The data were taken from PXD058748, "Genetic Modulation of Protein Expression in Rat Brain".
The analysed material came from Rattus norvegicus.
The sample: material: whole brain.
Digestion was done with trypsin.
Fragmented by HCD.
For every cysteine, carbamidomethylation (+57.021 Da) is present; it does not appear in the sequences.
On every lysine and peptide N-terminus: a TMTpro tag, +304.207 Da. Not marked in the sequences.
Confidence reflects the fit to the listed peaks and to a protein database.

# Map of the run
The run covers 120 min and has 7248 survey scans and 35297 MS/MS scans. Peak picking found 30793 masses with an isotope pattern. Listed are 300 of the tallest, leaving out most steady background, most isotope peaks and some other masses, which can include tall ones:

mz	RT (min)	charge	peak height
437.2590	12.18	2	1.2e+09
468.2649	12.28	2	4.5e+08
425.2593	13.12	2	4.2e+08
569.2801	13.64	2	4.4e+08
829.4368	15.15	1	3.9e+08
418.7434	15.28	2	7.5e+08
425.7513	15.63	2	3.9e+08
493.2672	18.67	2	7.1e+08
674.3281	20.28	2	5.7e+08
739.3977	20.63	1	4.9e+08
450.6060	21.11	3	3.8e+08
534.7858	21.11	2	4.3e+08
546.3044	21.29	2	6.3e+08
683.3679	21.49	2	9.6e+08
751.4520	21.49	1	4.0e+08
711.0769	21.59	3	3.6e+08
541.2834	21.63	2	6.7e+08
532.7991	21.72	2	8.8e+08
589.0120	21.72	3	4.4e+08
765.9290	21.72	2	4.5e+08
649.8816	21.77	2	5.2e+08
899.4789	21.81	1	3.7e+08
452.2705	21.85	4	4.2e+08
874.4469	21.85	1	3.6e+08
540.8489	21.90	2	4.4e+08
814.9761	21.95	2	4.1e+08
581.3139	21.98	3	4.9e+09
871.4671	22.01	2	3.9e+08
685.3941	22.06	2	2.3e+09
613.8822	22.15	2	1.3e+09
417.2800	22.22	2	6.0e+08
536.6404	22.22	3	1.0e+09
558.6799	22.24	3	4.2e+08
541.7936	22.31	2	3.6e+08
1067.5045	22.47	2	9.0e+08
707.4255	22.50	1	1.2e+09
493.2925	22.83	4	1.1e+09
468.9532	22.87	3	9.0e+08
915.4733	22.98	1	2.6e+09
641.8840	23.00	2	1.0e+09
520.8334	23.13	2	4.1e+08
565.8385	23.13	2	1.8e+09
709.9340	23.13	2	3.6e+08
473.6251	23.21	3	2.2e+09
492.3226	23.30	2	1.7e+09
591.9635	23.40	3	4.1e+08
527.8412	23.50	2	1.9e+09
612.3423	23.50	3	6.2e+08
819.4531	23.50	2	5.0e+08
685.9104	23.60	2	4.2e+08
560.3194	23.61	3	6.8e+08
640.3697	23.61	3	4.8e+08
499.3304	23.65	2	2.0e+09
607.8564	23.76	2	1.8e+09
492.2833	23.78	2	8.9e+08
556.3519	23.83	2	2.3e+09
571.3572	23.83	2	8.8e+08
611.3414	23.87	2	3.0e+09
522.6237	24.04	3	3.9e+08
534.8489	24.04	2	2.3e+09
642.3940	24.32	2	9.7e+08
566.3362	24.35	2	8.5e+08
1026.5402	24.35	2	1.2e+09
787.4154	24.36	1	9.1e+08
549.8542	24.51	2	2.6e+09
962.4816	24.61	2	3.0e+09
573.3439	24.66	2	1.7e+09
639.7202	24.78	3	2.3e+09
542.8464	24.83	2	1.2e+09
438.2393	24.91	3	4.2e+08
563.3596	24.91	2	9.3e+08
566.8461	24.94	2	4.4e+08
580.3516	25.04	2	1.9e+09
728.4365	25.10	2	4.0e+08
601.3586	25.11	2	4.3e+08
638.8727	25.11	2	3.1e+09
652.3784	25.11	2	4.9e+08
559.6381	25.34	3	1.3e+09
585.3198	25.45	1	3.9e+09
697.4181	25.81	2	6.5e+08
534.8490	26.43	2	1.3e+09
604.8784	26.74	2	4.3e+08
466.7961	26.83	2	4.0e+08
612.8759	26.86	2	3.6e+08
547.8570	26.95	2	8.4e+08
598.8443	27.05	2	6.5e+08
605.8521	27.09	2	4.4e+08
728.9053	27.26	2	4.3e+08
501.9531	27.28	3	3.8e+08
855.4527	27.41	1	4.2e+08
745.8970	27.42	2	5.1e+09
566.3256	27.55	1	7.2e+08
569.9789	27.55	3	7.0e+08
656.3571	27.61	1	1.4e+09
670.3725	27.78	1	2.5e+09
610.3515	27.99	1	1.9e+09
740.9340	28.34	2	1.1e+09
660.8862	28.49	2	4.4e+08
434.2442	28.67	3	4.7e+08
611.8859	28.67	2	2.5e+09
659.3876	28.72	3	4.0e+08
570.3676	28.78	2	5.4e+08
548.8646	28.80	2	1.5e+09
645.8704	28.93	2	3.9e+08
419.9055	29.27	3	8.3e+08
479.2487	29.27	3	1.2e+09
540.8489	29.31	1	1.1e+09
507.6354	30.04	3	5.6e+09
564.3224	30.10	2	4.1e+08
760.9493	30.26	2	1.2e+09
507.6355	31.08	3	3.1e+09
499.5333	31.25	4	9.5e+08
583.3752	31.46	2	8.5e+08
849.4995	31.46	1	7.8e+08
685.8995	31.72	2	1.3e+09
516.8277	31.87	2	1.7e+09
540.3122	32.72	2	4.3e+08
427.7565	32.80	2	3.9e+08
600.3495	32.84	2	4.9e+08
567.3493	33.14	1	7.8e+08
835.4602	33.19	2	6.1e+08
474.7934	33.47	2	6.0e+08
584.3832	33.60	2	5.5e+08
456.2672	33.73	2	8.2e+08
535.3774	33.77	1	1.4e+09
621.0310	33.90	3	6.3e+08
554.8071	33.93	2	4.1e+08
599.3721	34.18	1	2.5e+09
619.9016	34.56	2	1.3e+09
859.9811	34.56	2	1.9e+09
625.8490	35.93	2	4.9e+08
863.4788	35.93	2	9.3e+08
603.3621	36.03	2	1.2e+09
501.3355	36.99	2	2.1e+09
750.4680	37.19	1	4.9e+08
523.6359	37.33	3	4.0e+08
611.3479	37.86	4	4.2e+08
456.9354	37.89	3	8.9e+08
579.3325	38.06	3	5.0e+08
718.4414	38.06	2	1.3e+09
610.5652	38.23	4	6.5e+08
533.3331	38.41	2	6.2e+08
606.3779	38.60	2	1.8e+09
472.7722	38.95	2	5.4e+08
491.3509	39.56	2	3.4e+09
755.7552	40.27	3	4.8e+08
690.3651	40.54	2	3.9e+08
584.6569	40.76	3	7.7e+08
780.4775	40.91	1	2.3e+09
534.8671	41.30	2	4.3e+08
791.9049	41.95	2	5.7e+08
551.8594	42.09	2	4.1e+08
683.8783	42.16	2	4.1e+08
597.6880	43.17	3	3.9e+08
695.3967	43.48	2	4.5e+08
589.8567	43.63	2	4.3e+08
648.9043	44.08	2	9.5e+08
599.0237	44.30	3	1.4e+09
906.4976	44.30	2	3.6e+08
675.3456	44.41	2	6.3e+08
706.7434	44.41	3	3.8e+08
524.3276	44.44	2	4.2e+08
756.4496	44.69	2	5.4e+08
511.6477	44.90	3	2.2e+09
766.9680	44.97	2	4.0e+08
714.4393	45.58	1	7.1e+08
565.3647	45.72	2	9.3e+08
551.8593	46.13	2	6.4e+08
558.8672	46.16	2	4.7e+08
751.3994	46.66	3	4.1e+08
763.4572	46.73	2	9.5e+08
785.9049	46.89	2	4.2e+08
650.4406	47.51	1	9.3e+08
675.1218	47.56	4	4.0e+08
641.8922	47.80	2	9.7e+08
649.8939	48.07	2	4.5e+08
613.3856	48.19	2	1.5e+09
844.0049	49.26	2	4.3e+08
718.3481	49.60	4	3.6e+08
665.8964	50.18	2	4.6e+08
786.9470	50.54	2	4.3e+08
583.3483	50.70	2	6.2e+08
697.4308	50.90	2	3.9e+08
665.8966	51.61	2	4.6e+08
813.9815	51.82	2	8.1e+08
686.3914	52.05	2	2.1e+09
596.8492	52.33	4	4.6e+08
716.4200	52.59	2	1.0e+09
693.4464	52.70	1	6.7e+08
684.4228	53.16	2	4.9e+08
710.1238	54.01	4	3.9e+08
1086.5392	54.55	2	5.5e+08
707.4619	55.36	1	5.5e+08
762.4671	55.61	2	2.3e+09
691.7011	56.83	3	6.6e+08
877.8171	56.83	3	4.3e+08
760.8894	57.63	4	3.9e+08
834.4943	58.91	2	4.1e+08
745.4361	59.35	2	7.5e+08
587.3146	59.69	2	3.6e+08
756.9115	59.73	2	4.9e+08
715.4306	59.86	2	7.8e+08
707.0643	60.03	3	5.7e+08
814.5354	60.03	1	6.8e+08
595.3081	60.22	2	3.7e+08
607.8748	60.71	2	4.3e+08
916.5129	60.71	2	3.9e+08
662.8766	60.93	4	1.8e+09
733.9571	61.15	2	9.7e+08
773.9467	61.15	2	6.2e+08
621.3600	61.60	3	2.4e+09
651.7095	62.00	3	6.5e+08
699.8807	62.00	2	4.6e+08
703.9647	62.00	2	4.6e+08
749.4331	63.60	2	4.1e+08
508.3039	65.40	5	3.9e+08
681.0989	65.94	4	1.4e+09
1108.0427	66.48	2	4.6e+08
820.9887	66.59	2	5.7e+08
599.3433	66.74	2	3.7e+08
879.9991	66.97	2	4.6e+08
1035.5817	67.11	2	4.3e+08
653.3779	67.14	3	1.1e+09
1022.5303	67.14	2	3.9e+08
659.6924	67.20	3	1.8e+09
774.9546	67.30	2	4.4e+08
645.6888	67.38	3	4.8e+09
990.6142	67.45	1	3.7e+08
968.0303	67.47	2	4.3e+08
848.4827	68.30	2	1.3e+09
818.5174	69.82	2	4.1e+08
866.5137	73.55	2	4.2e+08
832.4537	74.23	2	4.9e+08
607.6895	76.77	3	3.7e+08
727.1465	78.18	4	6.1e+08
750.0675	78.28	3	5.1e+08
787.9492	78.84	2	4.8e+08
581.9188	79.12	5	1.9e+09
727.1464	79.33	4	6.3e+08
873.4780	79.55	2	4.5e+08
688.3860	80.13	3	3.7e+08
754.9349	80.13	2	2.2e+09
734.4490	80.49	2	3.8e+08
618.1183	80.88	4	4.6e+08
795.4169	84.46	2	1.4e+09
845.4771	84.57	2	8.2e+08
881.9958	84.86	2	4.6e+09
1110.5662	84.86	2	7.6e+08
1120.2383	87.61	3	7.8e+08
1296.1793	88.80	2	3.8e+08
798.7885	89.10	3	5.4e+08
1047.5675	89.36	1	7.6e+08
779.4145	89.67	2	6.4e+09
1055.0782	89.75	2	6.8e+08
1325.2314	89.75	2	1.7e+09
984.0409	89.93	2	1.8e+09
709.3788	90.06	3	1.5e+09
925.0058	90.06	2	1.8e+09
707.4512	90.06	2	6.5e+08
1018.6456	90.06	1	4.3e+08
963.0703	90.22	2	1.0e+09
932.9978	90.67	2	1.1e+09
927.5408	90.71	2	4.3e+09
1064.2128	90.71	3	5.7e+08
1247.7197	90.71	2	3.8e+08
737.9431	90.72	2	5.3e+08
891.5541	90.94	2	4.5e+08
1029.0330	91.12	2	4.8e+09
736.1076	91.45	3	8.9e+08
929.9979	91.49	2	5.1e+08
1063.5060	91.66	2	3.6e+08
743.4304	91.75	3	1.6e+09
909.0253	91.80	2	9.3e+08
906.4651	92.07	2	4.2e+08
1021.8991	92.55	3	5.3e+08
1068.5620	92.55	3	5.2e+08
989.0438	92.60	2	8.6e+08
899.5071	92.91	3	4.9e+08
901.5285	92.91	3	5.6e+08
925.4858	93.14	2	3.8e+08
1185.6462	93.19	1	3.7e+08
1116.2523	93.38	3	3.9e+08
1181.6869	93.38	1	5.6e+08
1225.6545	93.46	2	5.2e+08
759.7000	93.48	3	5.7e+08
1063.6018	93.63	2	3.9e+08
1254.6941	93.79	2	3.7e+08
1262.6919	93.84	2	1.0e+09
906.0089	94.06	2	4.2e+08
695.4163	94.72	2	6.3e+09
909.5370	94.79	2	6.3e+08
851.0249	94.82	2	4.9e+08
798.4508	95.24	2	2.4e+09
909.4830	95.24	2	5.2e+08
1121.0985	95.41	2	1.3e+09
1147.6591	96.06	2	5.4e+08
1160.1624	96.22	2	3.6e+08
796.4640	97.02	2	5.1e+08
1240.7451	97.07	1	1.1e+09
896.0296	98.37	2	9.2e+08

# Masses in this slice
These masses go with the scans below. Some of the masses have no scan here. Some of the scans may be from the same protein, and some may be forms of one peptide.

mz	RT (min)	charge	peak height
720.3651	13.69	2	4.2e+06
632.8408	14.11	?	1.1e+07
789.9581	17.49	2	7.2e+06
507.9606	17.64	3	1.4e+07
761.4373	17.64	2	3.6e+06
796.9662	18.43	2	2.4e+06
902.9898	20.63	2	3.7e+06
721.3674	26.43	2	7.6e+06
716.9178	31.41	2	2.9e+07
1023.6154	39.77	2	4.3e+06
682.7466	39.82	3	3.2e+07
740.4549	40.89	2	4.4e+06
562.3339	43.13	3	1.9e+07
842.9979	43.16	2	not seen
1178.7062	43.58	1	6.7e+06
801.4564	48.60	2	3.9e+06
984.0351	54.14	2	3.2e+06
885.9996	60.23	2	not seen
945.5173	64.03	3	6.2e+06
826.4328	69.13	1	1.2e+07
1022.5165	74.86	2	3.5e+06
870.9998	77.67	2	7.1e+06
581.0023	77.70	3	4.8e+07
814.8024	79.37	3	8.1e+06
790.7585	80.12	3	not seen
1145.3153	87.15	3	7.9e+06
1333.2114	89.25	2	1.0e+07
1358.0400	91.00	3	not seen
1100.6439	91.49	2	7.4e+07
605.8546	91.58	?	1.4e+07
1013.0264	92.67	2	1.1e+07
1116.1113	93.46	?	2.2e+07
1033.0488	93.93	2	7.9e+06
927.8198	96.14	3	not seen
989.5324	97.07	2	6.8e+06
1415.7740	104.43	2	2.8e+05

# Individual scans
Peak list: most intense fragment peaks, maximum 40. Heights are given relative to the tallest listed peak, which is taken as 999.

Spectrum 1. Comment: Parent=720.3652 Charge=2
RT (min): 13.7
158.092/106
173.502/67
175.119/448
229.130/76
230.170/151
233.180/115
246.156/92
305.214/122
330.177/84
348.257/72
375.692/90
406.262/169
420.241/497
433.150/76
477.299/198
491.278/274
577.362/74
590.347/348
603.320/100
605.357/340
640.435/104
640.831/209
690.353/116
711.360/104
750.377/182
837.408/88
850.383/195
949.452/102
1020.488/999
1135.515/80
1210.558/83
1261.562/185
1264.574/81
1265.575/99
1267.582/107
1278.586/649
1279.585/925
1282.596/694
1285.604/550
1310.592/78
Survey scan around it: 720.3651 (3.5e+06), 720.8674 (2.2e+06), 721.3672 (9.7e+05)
Fragment assignments: 175.12 -> y1, 246.16 -> y2, 603.32 -> y6, 690.35 -> y7, 850.38 -> y8, 949.45 -> y9, 1020.49 -> y10, 420.24 -> b1, 491.28 -> b2, 590.35 -> b3, 750.38 -> b4, 837.41 -> b5, 158.09 -> y1-NH3, 229.13 -> y2-NH3, 330.18 -> y3-NH3, 711.36 -> precursor-H2O^2, 433.15 -> CSGQ internal, 305.21 -> intact tag
Proposed sequence: DAVCSGQATAR [99%]
Protein: ATP-binding cassette sub-family A member 2 (Abca2, Q9ESR9)

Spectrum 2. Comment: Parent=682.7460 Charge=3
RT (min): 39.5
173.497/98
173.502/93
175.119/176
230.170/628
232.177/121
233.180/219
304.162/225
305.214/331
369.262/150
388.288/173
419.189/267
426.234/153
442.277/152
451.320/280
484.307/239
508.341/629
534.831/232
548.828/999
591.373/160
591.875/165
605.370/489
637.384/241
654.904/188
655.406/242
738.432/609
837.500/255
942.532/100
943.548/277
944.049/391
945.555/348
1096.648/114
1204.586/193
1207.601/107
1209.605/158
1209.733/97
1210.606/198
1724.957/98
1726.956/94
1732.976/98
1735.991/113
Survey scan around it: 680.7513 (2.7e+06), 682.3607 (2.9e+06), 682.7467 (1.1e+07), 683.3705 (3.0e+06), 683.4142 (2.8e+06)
Fragment assignments: 451.32 -> y1, 508.34 -> y2, 637.38 -> y3, 738.43 -> y4, 837.50 -> y5, 369.26 -> b1^2, 484.31 -> b3^2, 1096.65 -> b4, 548.83 -> b4^2, 1209.73 -> b5, 605.37 -> b5^2, 654.90 -> b6^2, 305.21 -> intact tag, 655.41 -> b6^2 isotope
Proposed sequence: KTEEIVTEGK [99%]
Protein: Acyl-coenzyme A diphosphatase NUDT19 (Nudt19, Q6AYD9)

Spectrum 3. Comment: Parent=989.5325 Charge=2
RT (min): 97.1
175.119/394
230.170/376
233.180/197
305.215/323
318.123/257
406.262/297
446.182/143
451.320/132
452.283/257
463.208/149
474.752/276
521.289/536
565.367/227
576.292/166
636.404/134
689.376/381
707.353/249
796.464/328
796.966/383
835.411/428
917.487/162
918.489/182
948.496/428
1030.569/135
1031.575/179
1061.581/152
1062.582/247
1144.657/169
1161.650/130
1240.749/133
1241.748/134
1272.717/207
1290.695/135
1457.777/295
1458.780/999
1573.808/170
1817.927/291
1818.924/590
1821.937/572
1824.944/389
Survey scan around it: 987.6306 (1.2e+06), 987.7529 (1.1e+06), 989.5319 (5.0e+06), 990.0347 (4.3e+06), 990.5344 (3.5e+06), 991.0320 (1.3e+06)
Fragment assignments: 175.12 -> y1, 463.21 -> y3, 576.29 -> y4, 689.38 -> y5, 917.49 -> y7, 1030.57 -> y8, 1457.78 -> y12, 406.26 -> b1, 521.29 -> b2, 707.35 -> b4, 835.41 -> b5, 948.50 -> b6, 1061.58 -> b7, 318.12 -> y2-NH3, 446.18 -> y3-NH3, 305.22 -> intact tag, 918.49 -> y7 isotope
Proposed sequence: TDGEQLIVEILQCR [99%]
Protein: Protein piccolo (Pclo, Q9JKS6)

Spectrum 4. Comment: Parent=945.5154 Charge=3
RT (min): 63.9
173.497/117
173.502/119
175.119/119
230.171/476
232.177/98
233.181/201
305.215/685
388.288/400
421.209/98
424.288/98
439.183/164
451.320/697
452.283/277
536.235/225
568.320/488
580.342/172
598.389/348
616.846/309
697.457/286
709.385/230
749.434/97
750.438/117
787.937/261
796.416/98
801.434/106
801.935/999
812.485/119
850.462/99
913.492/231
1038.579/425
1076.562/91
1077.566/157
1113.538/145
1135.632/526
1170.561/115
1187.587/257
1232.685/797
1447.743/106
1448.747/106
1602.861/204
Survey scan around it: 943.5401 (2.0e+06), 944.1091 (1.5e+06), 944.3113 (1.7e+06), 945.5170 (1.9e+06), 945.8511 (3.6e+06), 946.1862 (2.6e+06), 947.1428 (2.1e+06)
Fragment assignments: 451.32 -> y1, 598.39 -> y2, 697.46 -> y3, 812.49 -> y4, 1038.58 -> y6, 1135.63 -> y7, 568.32 -> y7^2, 1232.69 -> y8, 616.85 -> y8^2, 452.28 -> b1, 580.34 -> b2, 709.39 -> b3, 796.42 -> b4, 1113.54 -> b7, 1170.56 -> b8, 1602.86 -> b9, 801.94 -> b9^2, 850.46 -> b10^2, 424.29 -> a1, 421.21 -> PPPE internal, 439.18 -> PPED internal, 536.24 -> PPPED internal, 305.22 -> intact tag
Proposed sequence: FQESTSEGKPPPEDVFK [99%]
Protein: RNA binding motif protein 6 (Rbm6, A0A8I6A326)

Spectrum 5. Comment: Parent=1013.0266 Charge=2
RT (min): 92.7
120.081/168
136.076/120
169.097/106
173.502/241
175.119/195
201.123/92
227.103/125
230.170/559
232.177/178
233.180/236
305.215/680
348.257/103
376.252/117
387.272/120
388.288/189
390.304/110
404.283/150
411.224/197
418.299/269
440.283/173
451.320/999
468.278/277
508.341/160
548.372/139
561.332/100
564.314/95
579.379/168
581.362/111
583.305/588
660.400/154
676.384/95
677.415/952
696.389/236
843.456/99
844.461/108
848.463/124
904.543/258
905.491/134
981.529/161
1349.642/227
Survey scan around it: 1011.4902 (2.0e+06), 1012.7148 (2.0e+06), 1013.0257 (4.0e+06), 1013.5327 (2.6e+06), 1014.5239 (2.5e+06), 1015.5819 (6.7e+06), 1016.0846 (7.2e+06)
Fragment assignments: 451.32 -> y1, 677.42 -> y3, 468.28 -> b1, 583.31 -> b2, 696.39 -> b3, 843.46 -> b4, 440.28 -> a1, 227.10 -> PE internal, 120.08 -> imm. F, 136.08 -> imm. Y, 305.22 -> intact tag
Proposed sequence: YDIFQDFDPEK [99%]
Protein: Cytoplasmic dynein 2 light intermediate chain 1 (Dync2li1, Q6AY43)

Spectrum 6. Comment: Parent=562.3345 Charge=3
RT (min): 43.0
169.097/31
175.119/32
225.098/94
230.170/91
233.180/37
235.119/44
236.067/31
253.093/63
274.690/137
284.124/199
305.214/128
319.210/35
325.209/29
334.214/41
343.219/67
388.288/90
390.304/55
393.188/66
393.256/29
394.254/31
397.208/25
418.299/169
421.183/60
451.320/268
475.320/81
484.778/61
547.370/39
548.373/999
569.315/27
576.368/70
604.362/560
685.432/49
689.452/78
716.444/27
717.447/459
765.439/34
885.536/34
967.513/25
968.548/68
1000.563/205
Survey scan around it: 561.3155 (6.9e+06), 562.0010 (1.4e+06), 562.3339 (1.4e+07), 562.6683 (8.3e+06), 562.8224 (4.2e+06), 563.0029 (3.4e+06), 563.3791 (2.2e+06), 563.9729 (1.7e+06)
Fragment assignments: 451.32 -> y1, 548.37 -> y2, 274.69 -> y2^2, 685.43 -> y3, 343.22 -> y3^2, 968.55 -> y6, 484.78 -> y6^2, 418.30 -> b1, 475.32 -> b2, 604.36 -> b3, 717.45 -> b4, 885.54 -> b6, 1000.56 -> b7, 569.32 -> b8^2, 390.30 -> a1, 576.37 -> a3, 689.45 -> a4, 169.10 -> PA internal, 225.10 -> DH-CO internal, 235.12 -> HP internal, 253.09 -> DH internal, 284.12 -> PAD internal, 397.21 -> GELP internal, 421.18 -> PADH internal, 305.21 -> intact tag
Proposed sequence: LGELPADHPK [99%]
Protein: Serine/threonine-protein kinase N1 (Pkn1, Q63433)

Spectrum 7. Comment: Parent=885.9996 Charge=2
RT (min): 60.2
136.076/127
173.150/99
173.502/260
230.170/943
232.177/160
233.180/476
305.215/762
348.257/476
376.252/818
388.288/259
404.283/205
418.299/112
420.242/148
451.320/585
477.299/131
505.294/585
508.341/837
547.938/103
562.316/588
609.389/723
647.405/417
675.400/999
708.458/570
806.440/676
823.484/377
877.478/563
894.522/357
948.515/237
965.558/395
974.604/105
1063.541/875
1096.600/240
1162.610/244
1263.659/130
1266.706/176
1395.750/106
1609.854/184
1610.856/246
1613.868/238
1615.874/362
Fragment assignments: 451.32 -> y1, 508.34 -> y2, 609.39 -> y3, 708.46 -> y4, 823.48 -> y5, 894.52 -> y6, 965.56 -> y7, 1096.60 -> y8, 1266.71 -> y10, 1395.75 -> y11, 376.25 -> b1, 505.29 -> b2, 562.32 -> b3, 675.40 -> b4, 806.44 -> b5, 877.48 -> b6, 948.52 -> b7, 1063.54 -> b8, 1162.61 -> b9, 1263.66 -> b10, 348.26 -> a1, 477.30 -> a2, 647.41 -> a4, 305.22 -> intact tag
Proposed sequence: AEGLMAADVTGK [99%]
Protein: Multiple C2 and transmembrane domain-containing protein 1 (Mctp1, D4ABL6)

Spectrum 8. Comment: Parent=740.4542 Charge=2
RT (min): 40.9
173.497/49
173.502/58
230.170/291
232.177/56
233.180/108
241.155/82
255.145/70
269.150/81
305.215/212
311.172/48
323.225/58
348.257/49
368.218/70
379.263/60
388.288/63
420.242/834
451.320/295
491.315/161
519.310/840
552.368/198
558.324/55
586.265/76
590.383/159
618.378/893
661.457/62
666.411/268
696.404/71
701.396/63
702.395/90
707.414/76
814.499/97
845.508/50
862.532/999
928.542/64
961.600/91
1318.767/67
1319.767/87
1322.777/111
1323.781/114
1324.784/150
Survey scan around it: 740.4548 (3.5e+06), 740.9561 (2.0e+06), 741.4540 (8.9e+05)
Fragment assignments: 451.32 -> y1, 552.37 -> y2, 666.41 -> y3, 862.53 -> y5, 961.60 -> y6, 420.24 -> b1, 519.31 -> b2, 618.38 -> b3, 814.50 -> b5, 928.54 -> b6, 845.51 -> y5-NH3, 491.32 -> a2, 590.38 -> a3, 311.17 -> PVN internal, 305.22 -> intact tag
Proposed sequence: DVVPVNTK [99%]
Protein: Cadherin-5 (Cdh5, F1M7E5)

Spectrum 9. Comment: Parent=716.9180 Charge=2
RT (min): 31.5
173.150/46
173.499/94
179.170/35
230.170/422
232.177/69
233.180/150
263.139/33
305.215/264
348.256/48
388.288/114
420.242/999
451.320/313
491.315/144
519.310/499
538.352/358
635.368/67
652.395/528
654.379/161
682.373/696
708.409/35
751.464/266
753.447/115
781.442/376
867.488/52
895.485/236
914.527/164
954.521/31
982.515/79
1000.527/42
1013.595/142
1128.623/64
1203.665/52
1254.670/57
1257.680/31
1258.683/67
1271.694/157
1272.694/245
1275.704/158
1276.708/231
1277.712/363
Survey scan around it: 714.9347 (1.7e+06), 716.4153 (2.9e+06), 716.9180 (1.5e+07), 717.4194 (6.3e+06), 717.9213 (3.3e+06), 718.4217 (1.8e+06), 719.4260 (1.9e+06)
Fragment assignments: 451.32 -> y1, 538.35 -> y2, 652.40 -> y3, 751.46 -> y4, 914.53 -> y5, 1013.60 -> y6, 420.24 -> b1, 519.31 -> b2, 682.37 -> b3, 781.44 -> b4, 895.49 -> b5, 982.52 -> b6, 635.37 -> y3-NH3, 491.32 -> a2, 654.38 -> a3, 753.45 -> a4, 867.49 -> a5, 954.52 -> a6, 708.41 -> precursor-NH3^2, 263.14 -> VY internal, 305.22 -> intact tag
Proposed sequence: DVYVNSK [99%]
Protein: NADH dehydrogenase [ubiquinone] 1 alpha subcomplex assembly factor 4 (Ndufaf4, Q9NQR8)

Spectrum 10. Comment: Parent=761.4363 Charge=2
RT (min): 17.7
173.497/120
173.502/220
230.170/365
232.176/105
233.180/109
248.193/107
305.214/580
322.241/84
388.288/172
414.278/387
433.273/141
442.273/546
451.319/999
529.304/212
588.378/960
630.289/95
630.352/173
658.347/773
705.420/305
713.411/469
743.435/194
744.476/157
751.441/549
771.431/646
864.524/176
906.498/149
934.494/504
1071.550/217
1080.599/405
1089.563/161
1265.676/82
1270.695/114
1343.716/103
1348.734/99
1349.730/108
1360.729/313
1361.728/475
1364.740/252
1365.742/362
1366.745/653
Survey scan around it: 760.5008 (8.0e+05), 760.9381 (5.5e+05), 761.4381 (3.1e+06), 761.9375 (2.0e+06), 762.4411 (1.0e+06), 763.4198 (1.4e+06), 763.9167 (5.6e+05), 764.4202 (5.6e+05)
Fragment assignments: 451.32 -> y1, 588.38 -> y2, 751.44 -> y3, 864.52 -> y4, 1080.60 -> y6, 442.27 -> b1, 529.30 -> b2, 658.35 -> b3, 771.43 -> b4, 934.49 -> b5, 1071.55 -> b6, 414.28 -> a1, 630.35 -> a3, 743.44 -> a4, 906.50 -> a5, 305.21 -> intact tag
Proposed sequence: HSEIYHK [99%]
Protein: Glycerophosphocholine cholinephosphodiesterase ENPP6 (Enpp6, B0BND0)

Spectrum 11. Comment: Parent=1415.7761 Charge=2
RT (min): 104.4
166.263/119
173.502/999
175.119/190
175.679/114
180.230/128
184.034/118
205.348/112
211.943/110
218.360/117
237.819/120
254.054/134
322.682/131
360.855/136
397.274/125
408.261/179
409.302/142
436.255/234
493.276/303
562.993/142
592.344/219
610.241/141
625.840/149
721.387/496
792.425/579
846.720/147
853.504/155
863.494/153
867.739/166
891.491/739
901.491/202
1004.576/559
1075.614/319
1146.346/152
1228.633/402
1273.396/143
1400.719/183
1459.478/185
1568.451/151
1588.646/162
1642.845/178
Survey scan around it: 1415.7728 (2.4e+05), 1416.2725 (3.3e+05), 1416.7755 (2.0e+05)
Fragment assignments: 175.12 -> y1, 901.49 -> y8, 1228.63 -> y11, 1400.72 -> y13, 1642.85 -> y15, 436.26 -> b1, 493.28 -> b2, 592.34 -> b3, 721.39 -> b4, 792.43 -> b5, 891.49 -> b6, 1004.58 -> b7, 1075.61 -> b8, 408.26 -> a1, 863.49 -> a6
Proposed sequence: MGVEAVLALLEATPETPACVVSLR [99%]
Protein: ATP-dependent 6-phosphofructokinase, platelet type (Pfkp, P47860)

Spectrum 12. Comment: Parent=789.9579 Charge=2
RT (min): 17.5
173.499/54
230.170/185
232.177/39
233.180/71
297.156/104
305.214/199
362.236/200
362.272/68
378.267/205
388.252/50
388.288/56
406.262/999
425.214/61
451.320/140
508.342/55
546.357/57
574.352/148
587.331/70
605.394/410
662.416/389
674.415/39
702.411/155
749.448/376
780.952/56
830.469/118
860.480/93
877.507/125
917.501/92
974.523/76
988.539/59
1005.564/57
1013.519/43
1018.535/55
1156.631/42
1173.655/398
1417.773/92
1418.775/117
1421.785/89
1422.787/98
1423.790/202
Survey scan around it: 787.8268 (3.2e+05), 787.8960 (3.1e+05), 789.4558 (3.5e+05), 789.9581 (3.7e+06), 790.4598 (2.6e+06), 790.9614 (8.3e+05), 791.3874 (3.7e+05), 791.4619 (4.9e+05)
Fragment assignments: 451.32 -> y1, 508.34 -> y2, 605.39 -> y3, 662.42 -> y4, 749.45 -> y5, 877.51 -> y6, 1005.56 -> y7, 1173.66 -> y9, 587.33 -> y9^2, 406.26 -> b1, 574.35 -> b3, 702.41 -> b4, 830.47 -> b5, 917.50 -> b6, 974.52 -> b7, 860.48 -> y6-NH3, 988.54 -> y7-NH3, 1156.63 -> y9-NH3, 378.27 -> a1, 546.36 -> a3, 674.42 -> a4, 780.95 -> precursor-H2O^2, 297.16 -> PAQ internal, 425.21 -> PAQQ internal, 305.21 -> intact tag
Proposed sequence: TPAQQSGPGK [99%]
Protein: Protein piccolo (Pclo, Q9JKS6)

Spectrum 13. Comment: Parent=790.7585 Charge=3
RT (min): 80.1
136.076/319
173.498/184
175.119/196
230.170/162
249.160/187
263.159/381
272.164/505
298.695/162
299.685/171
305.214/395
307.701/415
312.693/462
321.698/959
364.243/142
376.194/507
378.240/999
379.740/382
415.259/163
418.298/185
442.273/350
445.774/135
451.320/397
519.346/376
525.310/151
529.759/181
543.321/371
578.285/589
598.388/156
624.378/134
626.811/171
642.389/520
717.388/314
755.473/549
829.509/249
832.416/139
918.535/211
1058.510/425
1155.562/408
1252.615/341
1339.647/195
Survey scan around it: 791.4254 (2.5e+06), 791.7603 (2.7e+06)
Fragment assignments: 175.12 -> y1, 376.19 -> y3, 717.39 -> y6, 832.42 -> y7, 1058.51 -> y9, 529.76 -> y9^2, 1155.56 -> y10, 578.29 -> y10^2, 1252.62 -> y11, 626.81 -> y11^2, 1339.65 -> y12, 442.27 -> b1, 543.32 -> b2, 272.16 -> b2^2, 642.39 -> b3, 321.70 -> b3^2, 755.47 -> b4, 378.24 -> b4^2, 918.54 -> b5, 525.31 -> b2-H2O, 263.16 -> b2-H2O^2, 624.38 -> b3-H2O, 312.69 -> b3-H2O^2, 136.08 -> imm. Y, 305.21 -> intact tag
Proposed sequence: HTVLYISPPPEDLLDNSR [99%]
Protein: Nuclear factor of activated T-cells 5 (Nfat5, D3ZGB1)

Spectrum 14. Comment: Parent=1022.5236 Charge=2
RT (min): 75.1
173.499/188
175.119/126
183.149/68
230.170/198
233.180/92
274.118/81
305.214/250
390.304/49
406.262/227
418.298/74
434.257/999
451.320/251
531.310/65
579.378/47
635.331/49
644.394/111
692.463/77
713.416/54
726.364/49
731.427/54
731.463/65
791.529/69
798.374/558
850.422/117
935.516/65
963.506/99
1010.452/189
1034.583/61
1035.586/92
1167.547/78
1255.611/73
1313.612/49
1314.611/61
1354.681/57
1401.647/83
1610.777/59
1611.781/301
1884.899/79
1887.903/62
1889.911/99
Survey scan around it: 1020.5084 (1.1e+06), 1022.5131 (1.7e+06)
Fragment assignments: 175.12 -> y1, 798.37 -> y8, 1010.45 -> y10, 1313.61 -> y13, 1610.78 -> y16, 434.26 -> b1, 531.31 -> b2, 644.39 -> b3, 731.43 -> b4, 935.52 -> b6, 1034.58 -> b7, 713.42 -> b4-H2O, 406.26 -> a1, 305.21 -> intact tag, 1314.61 -> y13 isotope
Proposed sequence: EPLSFGVPDGSTGFSSR [99%]
Protein: Receptor-binding cancer antigen expressed on SiSo cells (Ebag9, Q5PQP2)

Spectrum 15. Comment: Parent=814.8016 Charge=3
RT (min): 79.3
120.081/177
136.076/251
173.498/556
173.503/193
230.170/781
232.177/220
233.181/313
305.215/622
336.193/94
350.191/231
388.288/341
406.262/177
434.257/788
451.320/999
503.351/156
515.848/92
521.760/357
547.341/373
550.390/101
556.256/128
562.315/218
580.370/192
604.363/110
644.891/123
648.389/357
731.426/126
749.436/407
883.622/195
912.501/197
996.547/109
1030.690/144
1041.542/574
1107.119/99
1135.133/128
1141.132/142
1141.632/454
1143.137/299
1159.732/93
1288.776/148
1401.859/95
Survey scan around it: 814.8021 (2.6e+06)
Fragment assignments: 451.32 -> y1, 883.62 -> y2, 1030.69 -> y3, 515.85 -> y3^2, 1159.73 -> y4, 580.37 -> y4^2, 1288.78 -> y5, 644.89 -> y5^2, 1401.86 -> y6, 434.26 -> b1, 547.34 -> b2, 648.39 -> b3, 749.44 -> b4, 912.50 -> b5, 1041.54 -> b6, 996.55 -> b11^2, 731.43 -> b4-H2O, 406.26 -> a1, 120.08 -> imm. F, 136.08 -> imm. Y, 305.22 -> intact tag
Proposed sequence: ELTTYEIEEFKK [99%]
Protein: Opioid growth factor receptor-like protein 1 (Ogfrl1, Q4KLH3)

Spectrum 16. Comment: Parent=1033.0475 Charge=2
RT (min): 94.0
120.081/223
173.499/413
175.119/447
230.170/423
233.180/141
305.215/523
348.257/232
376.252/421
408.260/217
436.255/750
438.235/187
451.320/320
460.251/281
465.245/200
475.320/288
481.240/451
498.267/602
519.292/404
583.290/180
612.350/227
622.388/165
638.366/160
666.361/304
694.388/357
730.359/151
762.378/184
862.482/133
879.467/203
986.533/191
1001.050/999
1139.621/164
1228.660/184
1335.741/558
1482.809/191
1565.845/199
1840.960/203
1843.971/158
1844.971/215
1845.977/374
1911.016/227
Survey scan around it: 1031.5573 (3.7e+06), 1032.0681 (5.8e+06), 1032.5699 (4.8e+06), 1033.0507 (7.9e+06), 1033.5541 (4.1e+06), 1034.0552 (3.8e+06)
Fragment assignments: 175.12 -> y1, 498.27 -> y4, 694.39 -> y6, 879.47 -> y8, 1139.62 -> y10, 1335.74 -> y12, 1482.81 -> y13, 436.26 -> b1, 583.29 -> b2, 730.36 -> b3, 481.24 -> y4-NH3, 1565.85 -> y14-CH4SO, 519.29 -> b2-CH4SO, 666.36 -> b3-CH4SO, 862.48 -> b5-CH4SO, 408.26 -> a1, 1001.05 -> precursor-CH4SO^2, 120.08 -> imm. F, 305.22 -> intact tag
Proposed sequence: MM[Oxidation]FPVFLGQPVPPER [95%]
Protein: glutathione transferase (Gstt3, A0A8I6GKZ0)

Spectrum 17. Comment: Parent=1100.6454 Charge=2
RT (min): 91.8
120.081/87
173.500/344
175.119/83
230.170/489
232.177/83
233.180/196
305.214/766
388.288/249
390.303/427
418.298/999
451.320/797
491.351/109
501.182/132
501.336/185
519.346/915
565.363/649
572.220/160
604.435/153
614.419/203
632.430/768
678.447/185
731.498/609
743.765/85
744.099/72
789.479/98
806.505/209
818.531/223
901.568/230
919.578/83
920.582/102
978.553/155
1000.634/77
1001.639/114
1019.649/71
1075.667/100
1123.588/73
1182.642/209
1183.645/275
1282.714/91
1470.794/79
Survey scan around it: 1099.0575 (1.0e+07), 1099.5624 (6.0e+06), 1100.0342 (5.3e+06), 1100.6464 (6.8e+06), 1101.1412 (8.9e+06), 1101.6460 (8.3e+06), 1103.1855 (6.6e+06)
Fragment assignments: 451.32 -> y1, 565.36 -> y2, 678.45 -> y3, 806.51 -> y4, 978.55 -> y6, 1182.64 -> y8, 418.30 -> b1, 519.35 -> b2, 632.43 -> b3, 731.50 -> b4, 818.53 -> b5, 919.58 -> b6, 1075.67 -> b8, 789.48 -> y4-NH3, 501.34 -> b2-H2O, 614.42 -> b3-H2O, 901.57 -> b6-H2O, 1000.63 -> b7-H2O, 390.30 -> a1, 491.35 -> a2, 604.44 -> a3, 120.08 -> imm. F, 305.21 -> intact tag, 1183.65 -> y8 isotope
Proposed sequence: LTIVSTVGFGDQINK [99%]
Protein: Septin (Septin6, A0A8I6AA08)

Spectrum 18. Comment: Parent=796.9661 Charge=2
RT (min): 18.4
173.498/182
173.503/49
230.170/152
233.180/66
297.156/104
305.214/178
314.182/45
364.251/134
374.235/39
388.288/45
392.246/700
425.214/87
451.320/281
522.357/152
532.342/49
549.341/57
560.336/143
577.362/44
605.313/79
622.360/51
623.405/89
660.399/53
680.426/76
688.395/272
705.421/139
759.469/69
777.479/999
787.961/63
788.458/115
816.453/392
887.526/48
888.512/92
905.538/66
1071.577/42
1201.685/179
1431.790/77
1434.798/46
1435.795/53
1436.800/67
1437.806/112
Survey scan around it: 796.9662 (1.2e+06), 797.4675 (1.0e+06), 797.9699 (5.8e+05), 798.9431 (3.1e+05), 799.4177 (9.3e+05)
Fragment assignments: 451.32 -> y1, 522.36 -> y2, 623.41 -> y3, 680.43 -> y4, 777.48 -> y5, 905.54 -> y6, 1201.69 -> y9, 392.25 -> b1, 560.34 -> b3, 688.40 -> b4, 816.45 -> b5, 1071.58 -> b8, 759.47 -> y5-H2O, 887.53 -> y6-H2O, 888.51 -> y6-NH3, 364.25 -> a1, 532.34 -> a3, 660.40 -> a4, 787.96 -> precursor-H2O^2, 788.46 -> precursor-NH3^2, 297.16 -> PAQ internal, 425.21 -> PAQQ internal, 305.21 -> intact tag
Proposed sequence: SPAQQPGTAK [99%]
Protein: Protein piccolo (Pclo, Q9JKS6)

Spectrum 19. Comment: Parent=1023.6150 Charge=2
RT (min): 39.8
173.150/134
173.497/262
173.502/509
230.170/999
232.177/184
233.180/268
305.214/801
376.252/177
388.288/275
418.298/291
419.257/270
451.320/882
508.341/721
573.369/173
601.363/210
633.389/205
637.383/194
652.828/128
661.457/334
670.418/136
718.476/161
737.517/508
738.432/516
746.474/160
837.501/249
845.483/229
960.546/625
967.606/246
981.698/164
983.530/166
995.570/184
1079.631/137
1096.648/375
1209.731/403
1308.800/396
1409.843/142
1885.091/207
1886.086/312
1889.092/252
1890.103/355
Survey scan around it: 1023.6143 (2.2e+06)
Same neutral mass as scan 2, at another charge and at about the same time. Shared peaks include scan 2's b4, b5, y1, y2, y3, y4 and y5.
Fragment assignments: 451.32 -> y1, 508.34 -> y2, 637.38 -> y3, 738.43 -> y4, 837.50 -> y5, 419.26 -> y5^2, 1079.63 -> y7, 737.52 -> b1, 967.61 -> b3, 1096.65 -> b4, 1209.73 -> b5, 1308.80 -> b6, 1409.84 -> b7, 305.21 -> intact tag
Proposed sequence: KTEEIVTEGK [99%]
Protein: Acyl-coenzyme A diphosphatase NUDT19 (Nudt19, Q6AYD9)

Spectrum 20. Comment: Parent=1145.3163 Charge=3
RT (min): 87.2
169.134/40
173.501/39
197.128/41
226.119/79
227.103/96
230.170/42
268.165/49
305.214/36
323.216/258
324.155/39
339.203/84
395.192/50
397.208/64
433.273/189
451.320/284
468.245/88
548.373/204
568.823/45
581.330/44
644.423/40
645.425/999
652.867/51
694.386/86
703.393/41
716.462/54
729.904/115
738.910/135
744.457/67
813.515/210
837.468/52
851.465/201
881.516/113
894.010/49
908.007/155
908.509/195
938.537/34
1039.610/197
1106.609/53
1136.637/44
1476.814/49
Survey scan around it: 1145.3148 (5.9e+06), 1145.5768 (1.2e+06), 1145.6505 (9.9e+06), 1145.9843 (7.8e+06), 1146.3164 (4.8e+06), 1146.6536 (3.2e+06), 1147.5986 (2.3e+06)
Fragment assignments: 451.32 -> y1, 548.37 -> y2, 645.43 -> y3, 323.22 -> y3^2, 716.46 -> y4, 813.52 -> y5, 1039.61 -> y7, 433.27 -> b1, 744.46 -> b4, 881.52 -> b5, 938.54 -> b6, 1136.64 -> b8, 568.82 -> b8^2, 652.87 -> b10^2, 703.39 -> b11^2, 1476.81 -> b12, 738.91 -> b12^2, 851.47 -> b14^2, 908.01 -> b15^2, 694.39 -> b11-H2O^2, 729.90 -> b12-H2O^2, 169.13 -> PV-CO internal, 197.13 -> PV internal, 226.12 -> PQ internal, 227.10 -> PE internal, 268.17 -> PVA internal, 324.16 -> PEP internal, 339.20 -> PQL internal, 395.19 -> PEPA internal, 397.21 -> PVAE internal, 468.25 -> PTPAT internal, 581.33 -> PVAEAL internal, 305.21 -> intact tag, 908.51 -> b15^2 isotope
Proposed sequence: QPTLHGPTPATAPQLPVAEALPEPAPPK [99%]
Protein: Protein piccolo (Pclo, Q9JKS6)

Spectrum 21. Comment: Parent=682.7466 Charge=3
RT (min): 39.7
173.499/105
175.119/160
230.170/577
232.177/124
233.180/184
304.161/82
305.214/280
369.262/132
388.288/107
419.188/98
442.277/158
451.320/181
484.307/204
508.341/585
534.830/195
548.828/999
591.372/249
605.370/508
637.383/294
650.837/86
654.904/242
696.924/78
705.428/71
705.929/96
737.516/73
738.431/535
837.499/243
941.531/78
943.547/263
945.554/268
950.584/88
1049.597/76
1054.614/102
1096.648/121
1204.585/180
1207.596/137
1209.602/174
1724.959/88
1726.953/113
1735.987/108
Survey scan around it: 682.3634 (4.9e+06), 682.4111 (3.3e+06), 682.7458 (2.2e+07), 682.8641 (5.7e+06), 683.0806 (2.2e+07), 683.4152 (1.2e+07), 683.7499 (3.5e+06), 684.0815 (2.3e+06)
Same precursor as scan 2 and at about the same time. Recurring here: that scan's b4^2, b5^2, b6^2, y1, y2, y3, y4 and y5.
Fragment assignments: 451.32 -> y1, 508.34 -> y2, 637.38 -> y3, 738.43 -> y4, 837.50 -> y5, 950.58 -> y6, 737.52 -> b1, 369.26 -> b1^2, 484.31 -> b3^2, 1096.65 -> b4, 548.83 -> b4^2, 605.37 -> b5^2, 654.90 -> b6^2, 705.43 -> b7^2, 305.21 -> intact tag, 705.93 -> b7^2 isotope
Proposed sequence: KTEEIVTEGK [99%]
Protein: Acyl-coenzyme A diphosphatase NUDT19 (Nudt19, Q6AYD9)

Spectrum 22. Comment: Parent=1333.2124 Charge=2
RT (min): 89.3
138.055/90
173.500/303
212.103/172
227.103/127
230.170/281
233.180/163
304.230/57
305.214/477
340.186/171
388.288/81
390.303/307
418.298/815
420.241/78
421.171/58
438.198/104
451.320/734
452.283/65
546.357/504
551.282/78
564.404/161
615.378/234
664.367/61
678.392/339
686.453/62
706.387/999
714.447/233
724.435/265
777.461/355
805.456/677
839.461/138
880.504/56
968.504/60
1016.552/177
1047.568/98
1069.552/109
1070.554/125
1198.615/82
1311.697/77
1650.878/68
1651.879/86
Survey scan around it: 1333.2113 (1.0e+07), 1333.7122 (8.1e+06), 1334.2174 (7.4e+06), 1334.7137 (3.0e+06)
Fragment assignments: 451.32 -> y1, 564.40 -> y2, 724.44 -> y3, 839.46 -> y4, 968.50 -> y5, 1069.55 -> y6, 418.30 -> b1, 546.36 -> b2, 706.39 -> b3, 805.46 -> b4, 1016.55 -> b6, 390.30 -> a1, 678.39 -> a3, 777.46 -> a4, 212.10 -> PN internal, 227.10 -> PE internal, 340.19 -> PEL internal, 438.20 -> PNPE internal, 551.28 -> PNPEL internal, 664.37 -> PNPELL internal, 305.21 -> intact tag, 1070.55 -> y6 isotope
Proposed sequence: LQCVPNPELLQTEDCLK [99%]
Protein: Protein VAC14 homolog (Vac14, Q80W92)

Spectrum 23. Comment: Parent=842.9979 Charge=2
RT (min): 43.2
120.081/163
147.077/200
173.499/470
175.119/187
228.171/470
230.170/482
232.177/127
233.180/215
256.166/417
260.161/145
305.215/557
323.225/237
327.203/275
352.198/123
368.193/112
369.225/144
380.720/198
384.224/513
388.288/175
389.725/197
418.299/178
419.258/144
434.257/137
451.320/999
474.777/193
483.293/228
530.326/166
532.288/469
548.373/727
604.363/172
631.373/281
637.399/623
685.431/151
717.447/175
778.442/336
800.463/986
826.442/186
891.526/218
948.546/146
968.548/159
Same neutral mass as scan 6, in a different charge state and at about the same time. Recurring here: scan 6's b1, b3, b4, y1, y2, y3 and y6.
Fragment assignments: 451.32 -> y1, 548.37 -> y2, 685.43 -> y3, 800.46 -> y4, 968.55 -> y6, 418.30 -> b1, 604.36 -> b3, 717.45 -> b4, 305.22 -> intact tag
Proposed sequence: LGELPADHPK [99%]
Protein: Serine/threonine-protein kinase N1 (Pkn1, Q63433)

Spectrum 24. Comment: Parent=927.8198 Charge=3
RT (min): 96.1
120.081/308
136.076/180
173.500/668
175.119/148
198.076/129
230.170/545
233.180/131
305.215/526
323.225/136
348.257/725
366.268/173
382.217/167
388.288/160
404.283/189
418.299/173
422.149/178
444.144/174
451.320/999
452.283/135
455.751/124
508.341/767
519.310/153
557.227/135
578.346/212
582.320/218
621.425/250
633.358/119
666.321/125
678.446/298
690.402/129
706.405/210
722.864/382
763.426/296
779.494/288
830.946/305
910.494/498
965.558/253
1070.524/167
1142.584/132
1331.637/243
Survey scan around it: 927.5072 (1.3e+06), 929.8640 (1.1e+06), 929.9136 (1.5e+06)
Fragment assignments: 451.32 -> y1, 508.34 -> y2, 621.43 -> y3, 678.45 -> y4, 779.49 -> y5, 965.56 -> y7, 578.35 -> b3, 706.41 -> b4, 763.43 -> b5, 910.49 -> b6, 1070.52 -> b7, 1331.64 -> b9, 422.15 -> CFN internal, 120.08 -> imm. F, 305.22 -> intact tag
Proposed sequence: SVSQGFCFNILCVGETGLGK [99%]
Protein: Septin (Septin6, A0A8I6AA08)

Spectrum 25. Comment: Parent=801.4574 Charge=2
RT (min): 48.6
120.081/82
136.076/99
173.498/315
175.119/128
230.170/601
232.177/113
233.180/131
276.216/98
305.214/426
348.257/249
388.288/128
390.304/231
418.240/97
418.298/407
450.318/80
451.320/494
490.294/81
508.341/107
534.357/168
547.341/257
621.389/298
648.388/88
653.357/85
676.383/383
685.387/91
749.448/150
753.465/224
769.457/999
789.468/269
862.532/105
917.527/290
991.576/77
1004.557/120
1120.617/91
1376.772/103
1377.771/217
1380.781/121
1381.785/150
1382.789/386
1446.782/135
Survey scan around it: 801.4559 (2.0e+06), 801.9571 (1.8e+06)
Fragment assignments: 451.32 -> y1, 685.39 -> y3, 418.30 -> b1, 547.34 -> b2, 676.38 -> b3, 789.47 -> b4, 917.53 -> b5, 1004.56 -> b6, 534.36 -> y2-CH4SO, 621.39 -> y3-CH4SO, 749.45 -> y4-CH4SO, 862.53 -> y5-CH4SO, 991.58 -> y6-CH4SO, 1120.62 -> y7-CH4SO, 390.30 -> a1, 648.39 -> a3, 769.46 -> precursor-CH4SO^2, 305.21 -> intact tag
Proposed sequence: LEELQSM[Oxidation]K [99%]
Protein: Protein piccolo (Pclo, Q9JKS6)

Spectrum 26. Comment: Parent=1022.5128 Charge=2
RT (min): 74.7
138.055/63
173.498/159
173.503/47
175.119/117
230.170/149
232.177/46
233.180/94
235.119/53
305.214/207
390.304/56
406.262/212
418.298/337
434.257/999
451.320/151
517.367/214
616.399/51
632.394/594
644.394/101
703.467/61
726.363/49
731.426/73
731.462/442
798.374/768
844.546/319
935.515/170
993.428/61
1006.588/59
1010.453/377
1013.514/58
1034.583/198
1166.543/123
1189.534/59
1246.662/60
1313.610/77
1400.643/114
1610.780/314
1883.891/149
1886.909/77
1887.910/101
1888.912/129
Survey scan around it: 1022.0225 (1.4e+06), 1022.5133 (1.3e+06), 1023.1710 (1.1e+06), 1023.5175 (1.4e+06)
The same precursor as scan 14 and at about the same time. Recurring here: scan 14's b4, b6, b7, y1, y8, y10, y13 and y16.
Fragment assignments: 175.12 -> y1, 798.37 -> y8, 1010.45 -> y10, 1166.54 -> y12, 1313.61 -> y13, 1400.64 -> y14, 1610.78 -> y16, 434.26 -> b1, 644.39 -> b3, 731.43 -> b4, 935.52 -> b6, 1034.58 -> b7, 1246.66 -> b9, 993.43 -> y10-NH3, 406.26 -> a1, 616.40 -> a3, 1006.59 -> a7, 1013.51 -> precursor-H2O^2, 305.21 -> intact tag
Proposed sequence: EPLSFGVPDGSTGFSSR [90%]
Protein: Receptor-binding cancer antigen expressed on SiSo cells (Ebag9, Q5PQP2)

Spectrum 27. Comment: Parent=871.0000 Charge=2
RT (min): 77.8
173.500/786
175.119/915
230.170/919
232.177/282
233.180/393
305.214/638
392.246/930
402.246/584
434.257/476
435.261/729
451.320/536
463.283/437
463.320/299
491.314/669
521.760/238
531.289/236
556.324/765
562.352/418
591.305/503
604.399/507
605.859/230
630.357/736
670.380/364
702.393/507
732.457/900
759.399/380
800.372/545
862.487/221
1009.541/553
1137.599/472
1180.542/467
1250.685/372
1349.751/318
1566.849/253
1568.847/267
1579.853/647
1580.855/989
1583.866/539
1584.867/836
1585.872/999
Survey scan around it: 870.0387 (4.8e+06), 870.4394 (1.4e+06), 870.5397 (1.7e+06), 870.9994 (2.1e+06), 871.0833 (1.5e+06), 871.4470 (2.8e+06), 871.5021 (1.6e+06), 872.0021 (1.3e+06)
Fragment assignments: 175.12 -> y1, 402.25 -> y3, 531.29 -> y4, 630.36 -> y5, 759.40 -> y6, 1009.54 -> y8, 1137.60 -> y9, 1250.69 -> y10, 1349.75 -> y11, 392.25 -> b1, 491.31 -> b2, 604.40 -> b3, 732.46 -> b4, 556.32 -> b7^2, 605.86 -> b8^2, 670.38 -> b9^2, 463.32 -> a2, 862.49 -> precursor-NH3^2, 305.21 -> intact tag
Proposed sequence: SVIQHLEVELNR [99%]
Protein: Kinesin heavy chain isoform 5C (Kif5c, P56536)

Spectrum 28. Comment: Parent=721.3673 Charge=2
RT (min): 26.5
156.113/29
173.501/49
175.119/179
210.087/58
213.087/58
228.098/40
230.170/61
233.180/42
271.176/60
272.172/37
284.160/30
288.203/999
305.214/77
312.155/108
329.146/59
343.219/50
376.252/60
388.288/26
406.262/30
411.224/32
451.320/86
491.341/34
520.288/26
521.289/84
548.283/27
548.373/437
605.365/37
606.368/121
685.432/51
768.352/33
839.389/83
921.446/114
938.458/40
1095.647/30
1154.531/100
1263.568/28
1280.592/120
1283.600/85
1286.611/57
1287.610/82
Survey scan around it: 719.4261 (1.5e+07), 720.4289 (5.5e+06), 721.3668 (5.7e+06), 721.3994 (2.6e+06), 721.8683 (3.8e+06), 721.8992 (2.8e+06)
Fragment assignments: 175.12 -> y1, 288.20 -> y2, 921.45 -> y8, 406.26 -> b1, 521.29 -> b2, 768.35 -> b4, 839.39 -> b5, 938.46 -> b6, 1154.53 -> b8, 271.18 -> y2-NH3, 305.21 -> intact tag
Proposed sequence: TDCSAVTDIR [99%]
Protein: protein-tyrosine-phosphatase (Ptprj, A0A0G2JXZ9)

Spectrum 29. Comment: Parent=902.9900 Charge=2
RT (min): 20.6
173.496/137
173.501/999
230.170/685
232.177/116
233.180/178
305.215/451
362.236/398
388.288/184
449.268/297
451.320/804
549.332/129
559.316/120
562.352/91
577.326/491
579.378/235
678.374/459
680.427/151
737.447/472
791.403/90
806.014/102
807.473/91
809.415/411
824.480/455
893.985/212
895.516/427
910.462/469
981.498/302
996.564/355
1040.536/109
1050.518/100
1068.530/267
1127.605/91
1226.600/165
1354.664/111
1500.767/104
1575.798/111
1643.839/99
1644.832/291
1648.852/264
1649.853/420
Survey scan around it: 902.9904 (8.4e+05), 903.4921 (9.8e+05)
Fragment assignments: 451.32 -> y1, 579.38 -> y2, 680.43 -> y3, 737.45 -> y4, 824.48 -> y5, 895.52 -> y6, 996.56 -> y7, 1127.61 -> y8, 362.24 -> b1, 449.27 -> b2, 577.33 -> b3, 678.37 -> b4, 809.42 -> b5, 910.46 -> b6, 981.50 -> b7, 1068.53 -> b8, 1226.60 -> b10, 1354.66 -> b11, 562.35 -> y2-NH3, 559.32 -> b3-H2O, 791.40 -> b5-H2O, 1050.52 -> b8-H2O, 549.33 -> a3, 1040.54 -> a8, 893.99 -> precursor-H2O^2, 305.22 -> intact tag
Proposed sequence: GSQTMTASGTQK [99%]
Protein: Protein piccolo (Pclo, Q9JKS6)

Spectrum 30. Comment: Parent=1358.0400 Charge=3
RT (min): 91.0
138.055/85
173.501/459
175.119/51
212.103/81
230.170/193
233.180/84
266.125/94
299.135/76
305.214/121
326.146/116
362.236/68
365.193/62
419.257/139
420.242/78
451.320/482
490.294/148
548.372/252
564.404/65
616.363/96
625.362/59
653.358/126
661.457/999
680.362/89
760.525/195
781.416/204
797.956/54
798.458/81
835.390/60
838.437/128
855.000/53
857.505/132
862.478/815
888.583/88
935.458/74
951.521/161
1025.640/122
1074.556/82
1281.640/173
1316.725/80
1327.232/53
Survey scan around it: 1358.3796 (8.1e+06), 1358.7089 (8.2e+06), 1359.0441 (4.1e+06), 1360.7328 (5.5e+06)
Fragment assignments: 451.32 -> y1, 564.40 -> y2, 661.46 -> y3, 760.53 -> y4, 888.58 -> y5, 1025.64 -> y6, 797.96 -> y11^2, 362.24 -> b1, 490.29 -> b2, 653.36 -> b3, 781.42 -> b4, 838.44 -> b5, 951.52 -> b6, 1281.64 -> b9, 625.36 -> a3, 212.10 -> PN internal, 266.13 -> HQ internal, 299.14 -> PNS internal, 326.15 -> PNN internal, 365.19 -> HQV internal, 305.21 -> intact tag, 798.46 -> y11^2 isotope
Proposed sequence: GQYQGLSQDPNSLSNLDQDLPNNMIHQVPIK [90%]
Protein: UDP-glucose:glycoprotein glucosyltransferase 1 (Uggt1, Q9JLA3)

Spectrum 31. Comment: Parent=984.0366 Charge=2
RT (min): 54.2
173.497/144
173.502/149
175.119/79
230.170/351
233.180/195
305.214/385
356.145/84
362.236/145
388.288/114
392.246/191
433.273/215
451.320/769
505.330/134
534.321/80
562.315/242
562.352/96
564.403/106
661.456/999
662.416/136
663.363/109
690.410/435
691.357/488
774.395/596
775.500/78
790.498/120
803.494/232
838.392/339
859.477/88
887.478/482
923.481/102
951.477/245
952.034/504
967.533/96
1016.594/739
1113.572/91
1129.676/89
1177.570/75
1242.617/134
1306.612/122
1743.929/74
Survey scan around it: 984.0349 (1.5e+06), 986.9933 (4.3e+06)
Fragment assignments: 451.32 -> y1, 564.40 -> y2, 661.46 -> y3, 790.50 -> y4, 1016.59 -> y6, 1129.68 -> y7, 362.24 -> b1, 433.27 -> b2, 562.32 -> b3, 691.36 -> b4, 838.39 -> b5, 951.48 -> b6, 1177.57 -> b8, 1306.61 -> b9, 774.40 -> b5-CH4SO, 887.48 -> b6-CH4SO, 1113.57 -> b8-CH4SO, 1242.62 -> b9-CH4SO, 534.32 -> a3, 663.36 -> a4, 923.48 -> a6, 952.03 -> precursor-CH4SO^2, 356.15 -> PEE internal, 305.21 -> intact tag
Proposed sequence: GAEEM[Oxidation]LPEEPLK [99%]
Protein: Endoplasmic reticulum aminopeptidase 1 (Erap1, Q9JJ22)

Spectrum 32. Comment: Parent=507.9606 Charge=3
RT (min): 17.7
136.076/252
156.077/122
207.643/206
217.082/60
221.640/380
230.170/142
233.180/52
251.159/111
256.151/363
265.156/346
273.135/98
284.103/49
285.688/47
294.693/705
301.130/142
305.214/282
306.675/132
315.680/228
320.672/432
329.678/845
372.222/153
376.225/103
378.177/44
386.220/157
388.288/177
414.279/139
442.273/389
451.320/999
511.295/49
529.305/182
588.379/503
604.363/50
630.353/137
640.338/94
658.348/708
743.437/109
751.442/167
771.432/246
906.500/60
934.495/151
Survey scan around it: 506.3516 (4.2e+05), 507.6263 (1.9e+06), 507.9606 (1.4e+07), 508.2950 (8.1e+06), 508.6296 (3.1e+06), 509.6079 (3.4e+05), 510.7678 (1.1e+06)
Same neutral mass as scan 10, at another charge and at about the same time. The peaks in common include that scan's b1, b2, b3, b4, b5, y1, y2 and y3.
Fragment assignments: 451.32 -> y1, 588.38 -> y2, 294.69 -> y2^2, 751.44 -> y3, 376.23 -> y3^2, 442.27 -> b1, 221.64 -> b1^2, 529.31 -> b2, 265.16 -> b2^2, 658.35 -> b3, 329.68 -> b3^2, 771.43 -> b4, 386.22 -> b4^2, 934.50 -> b5, 511.30 -> b2-H2O, 256.15 -> b2-H2O^2, 640.34 -> b3-H2O, 320.67 -> b3-H2O^2, 414.28 -> a1, 630.35 -> a3, 743.44 -> a4, 906.50 -> a5, 217.08 -> SE internal, 273.14 -> YH-CO internal, 301.13 -> YH internal, 136.08 -> imm. Y, 305.21 -> intact tag
Proposed sequence: HSEIYHK [99%]
Protein: Glycerophosphocholine cholinephosphodiesterase ENPP6 (Enpp6, B0BND0)

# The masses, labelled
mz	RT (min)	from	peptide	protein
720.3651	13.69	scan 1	DAVCSGQATAR	Abca2
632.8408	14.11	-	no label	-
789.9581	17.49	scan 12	TPAQQSGPGK	Pclo
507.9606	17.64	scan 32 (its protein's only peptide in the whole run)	HSEIYHK	Enpp6 (rests on one peptide)
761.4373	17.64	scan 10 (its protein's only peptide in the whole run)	HSEIYHK	Enpp6 (rests on one peptide)
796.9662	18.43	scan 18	SPAQQPGTAK	Pclo
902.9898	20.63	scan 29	GSQTMTASGTQK	Pclo
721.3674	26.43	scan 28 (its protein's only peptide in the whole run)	TDCSAVTDIR	Ptprj (rests on one peptide)
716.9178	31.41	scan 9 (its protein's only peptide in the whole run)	DVYVNSK	Ndufaf4 (rests on one peptide)
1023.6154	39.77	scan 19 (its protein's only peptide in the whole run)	KTEEIVTEGK	Nudt19 (rests on one peptide)
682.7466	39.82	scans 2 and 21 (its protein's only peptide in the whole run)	KTEEIVTEGK	Nudt19 (rests on one peptide)
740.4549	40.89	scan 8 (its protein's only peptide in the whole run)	DVVPVNTK	Cdh5 (rests on one peptide)
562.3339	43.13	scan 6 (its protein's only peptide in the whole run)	LGELPADHPK	Pkn1 (rests on one peptide)
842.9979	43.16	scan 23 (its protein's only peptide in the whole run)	LGELPADHPK	Pkn1 (rests on one peptide)
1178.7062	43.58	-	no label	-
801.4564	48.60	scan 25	LEELQSM[Oxidation]K	Pclo
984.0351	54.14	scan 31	GAEEM[Oxidation]LPEEPLK	Erap1
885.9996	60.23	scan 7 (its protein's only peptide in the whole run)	AEGLMAADVTGK	Mctp1 (rests on one peptide)
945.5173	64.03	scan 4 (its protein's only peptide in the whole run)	FQESTSEGKPPPEDVFK	Rbm6 (rests on one peptide)
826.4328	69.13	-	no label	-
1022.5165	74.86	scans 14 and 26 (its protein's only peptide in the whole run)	EPLSFGVPDGSTGFSSR	Ebag9 (rests on one peptide)
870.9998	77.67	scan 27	SVIQHLEVELNR	Kif5c
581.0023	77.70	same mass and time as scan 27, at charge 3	SVIQHLEVELNR	Kif5c
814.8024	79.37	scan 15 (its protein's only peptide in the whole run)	ELTTYEIEEFKK	Ogfrl1 (rests on one peptide)
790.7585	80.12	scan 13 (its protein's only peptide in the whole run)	HTVLYISPPPEDLLDNSR	Nfat5 (rests on one peptide)
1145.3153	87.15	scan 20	QPTLHGPTPATAPQLPVAEALPEPAPPK	Pclo
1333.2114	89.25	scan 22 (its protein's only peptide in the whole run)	LQCVPNPELLQTEDCLK	Vac14 (rests on one peptide)
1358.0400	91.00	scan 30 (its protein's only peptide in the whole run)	GQYQGLSQDPNSLSNLDQDLPNNMIHQVPIK	Uggt1 (rests on one peptide)
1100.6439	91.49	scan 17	LTIVSTVGFGDQINK	Septin6
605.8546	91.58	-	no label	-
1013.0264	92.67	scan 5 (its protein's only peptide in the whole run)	YDIFQDFDPEK	Dync2li1 (rests on one peptide)
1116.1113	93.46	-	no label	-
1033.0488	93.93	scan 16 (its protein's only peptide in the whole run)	MM[Oxidation]FPVFLGQPVPPER	Gstt3 (rests on one peptide)
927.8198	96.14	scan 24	SVSQGFCFNILCVGETGLGK	Septin6
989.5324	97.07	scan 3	TDGEQLIVEILQCR	Pclo
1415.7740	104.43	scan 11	MGVEAVLALLEATPETPACVVSLR	Pfkp

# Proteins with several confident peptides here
- Scans 3, 12, 18, 20, 25 and 29: 6 peptides of Protein piccolo (Pclo, Q9JKS6). These scans cover residues 346-355, 375-384, 661-688, 3202-3209, 3653-3664 and 4964-4977 of its 5085 residues.
- Scans 17 and 24: 2 peptides of Septin (Septin6, A0A8I6AA08). These scans cover residues 36-55 and 97-111 of its 448 residues.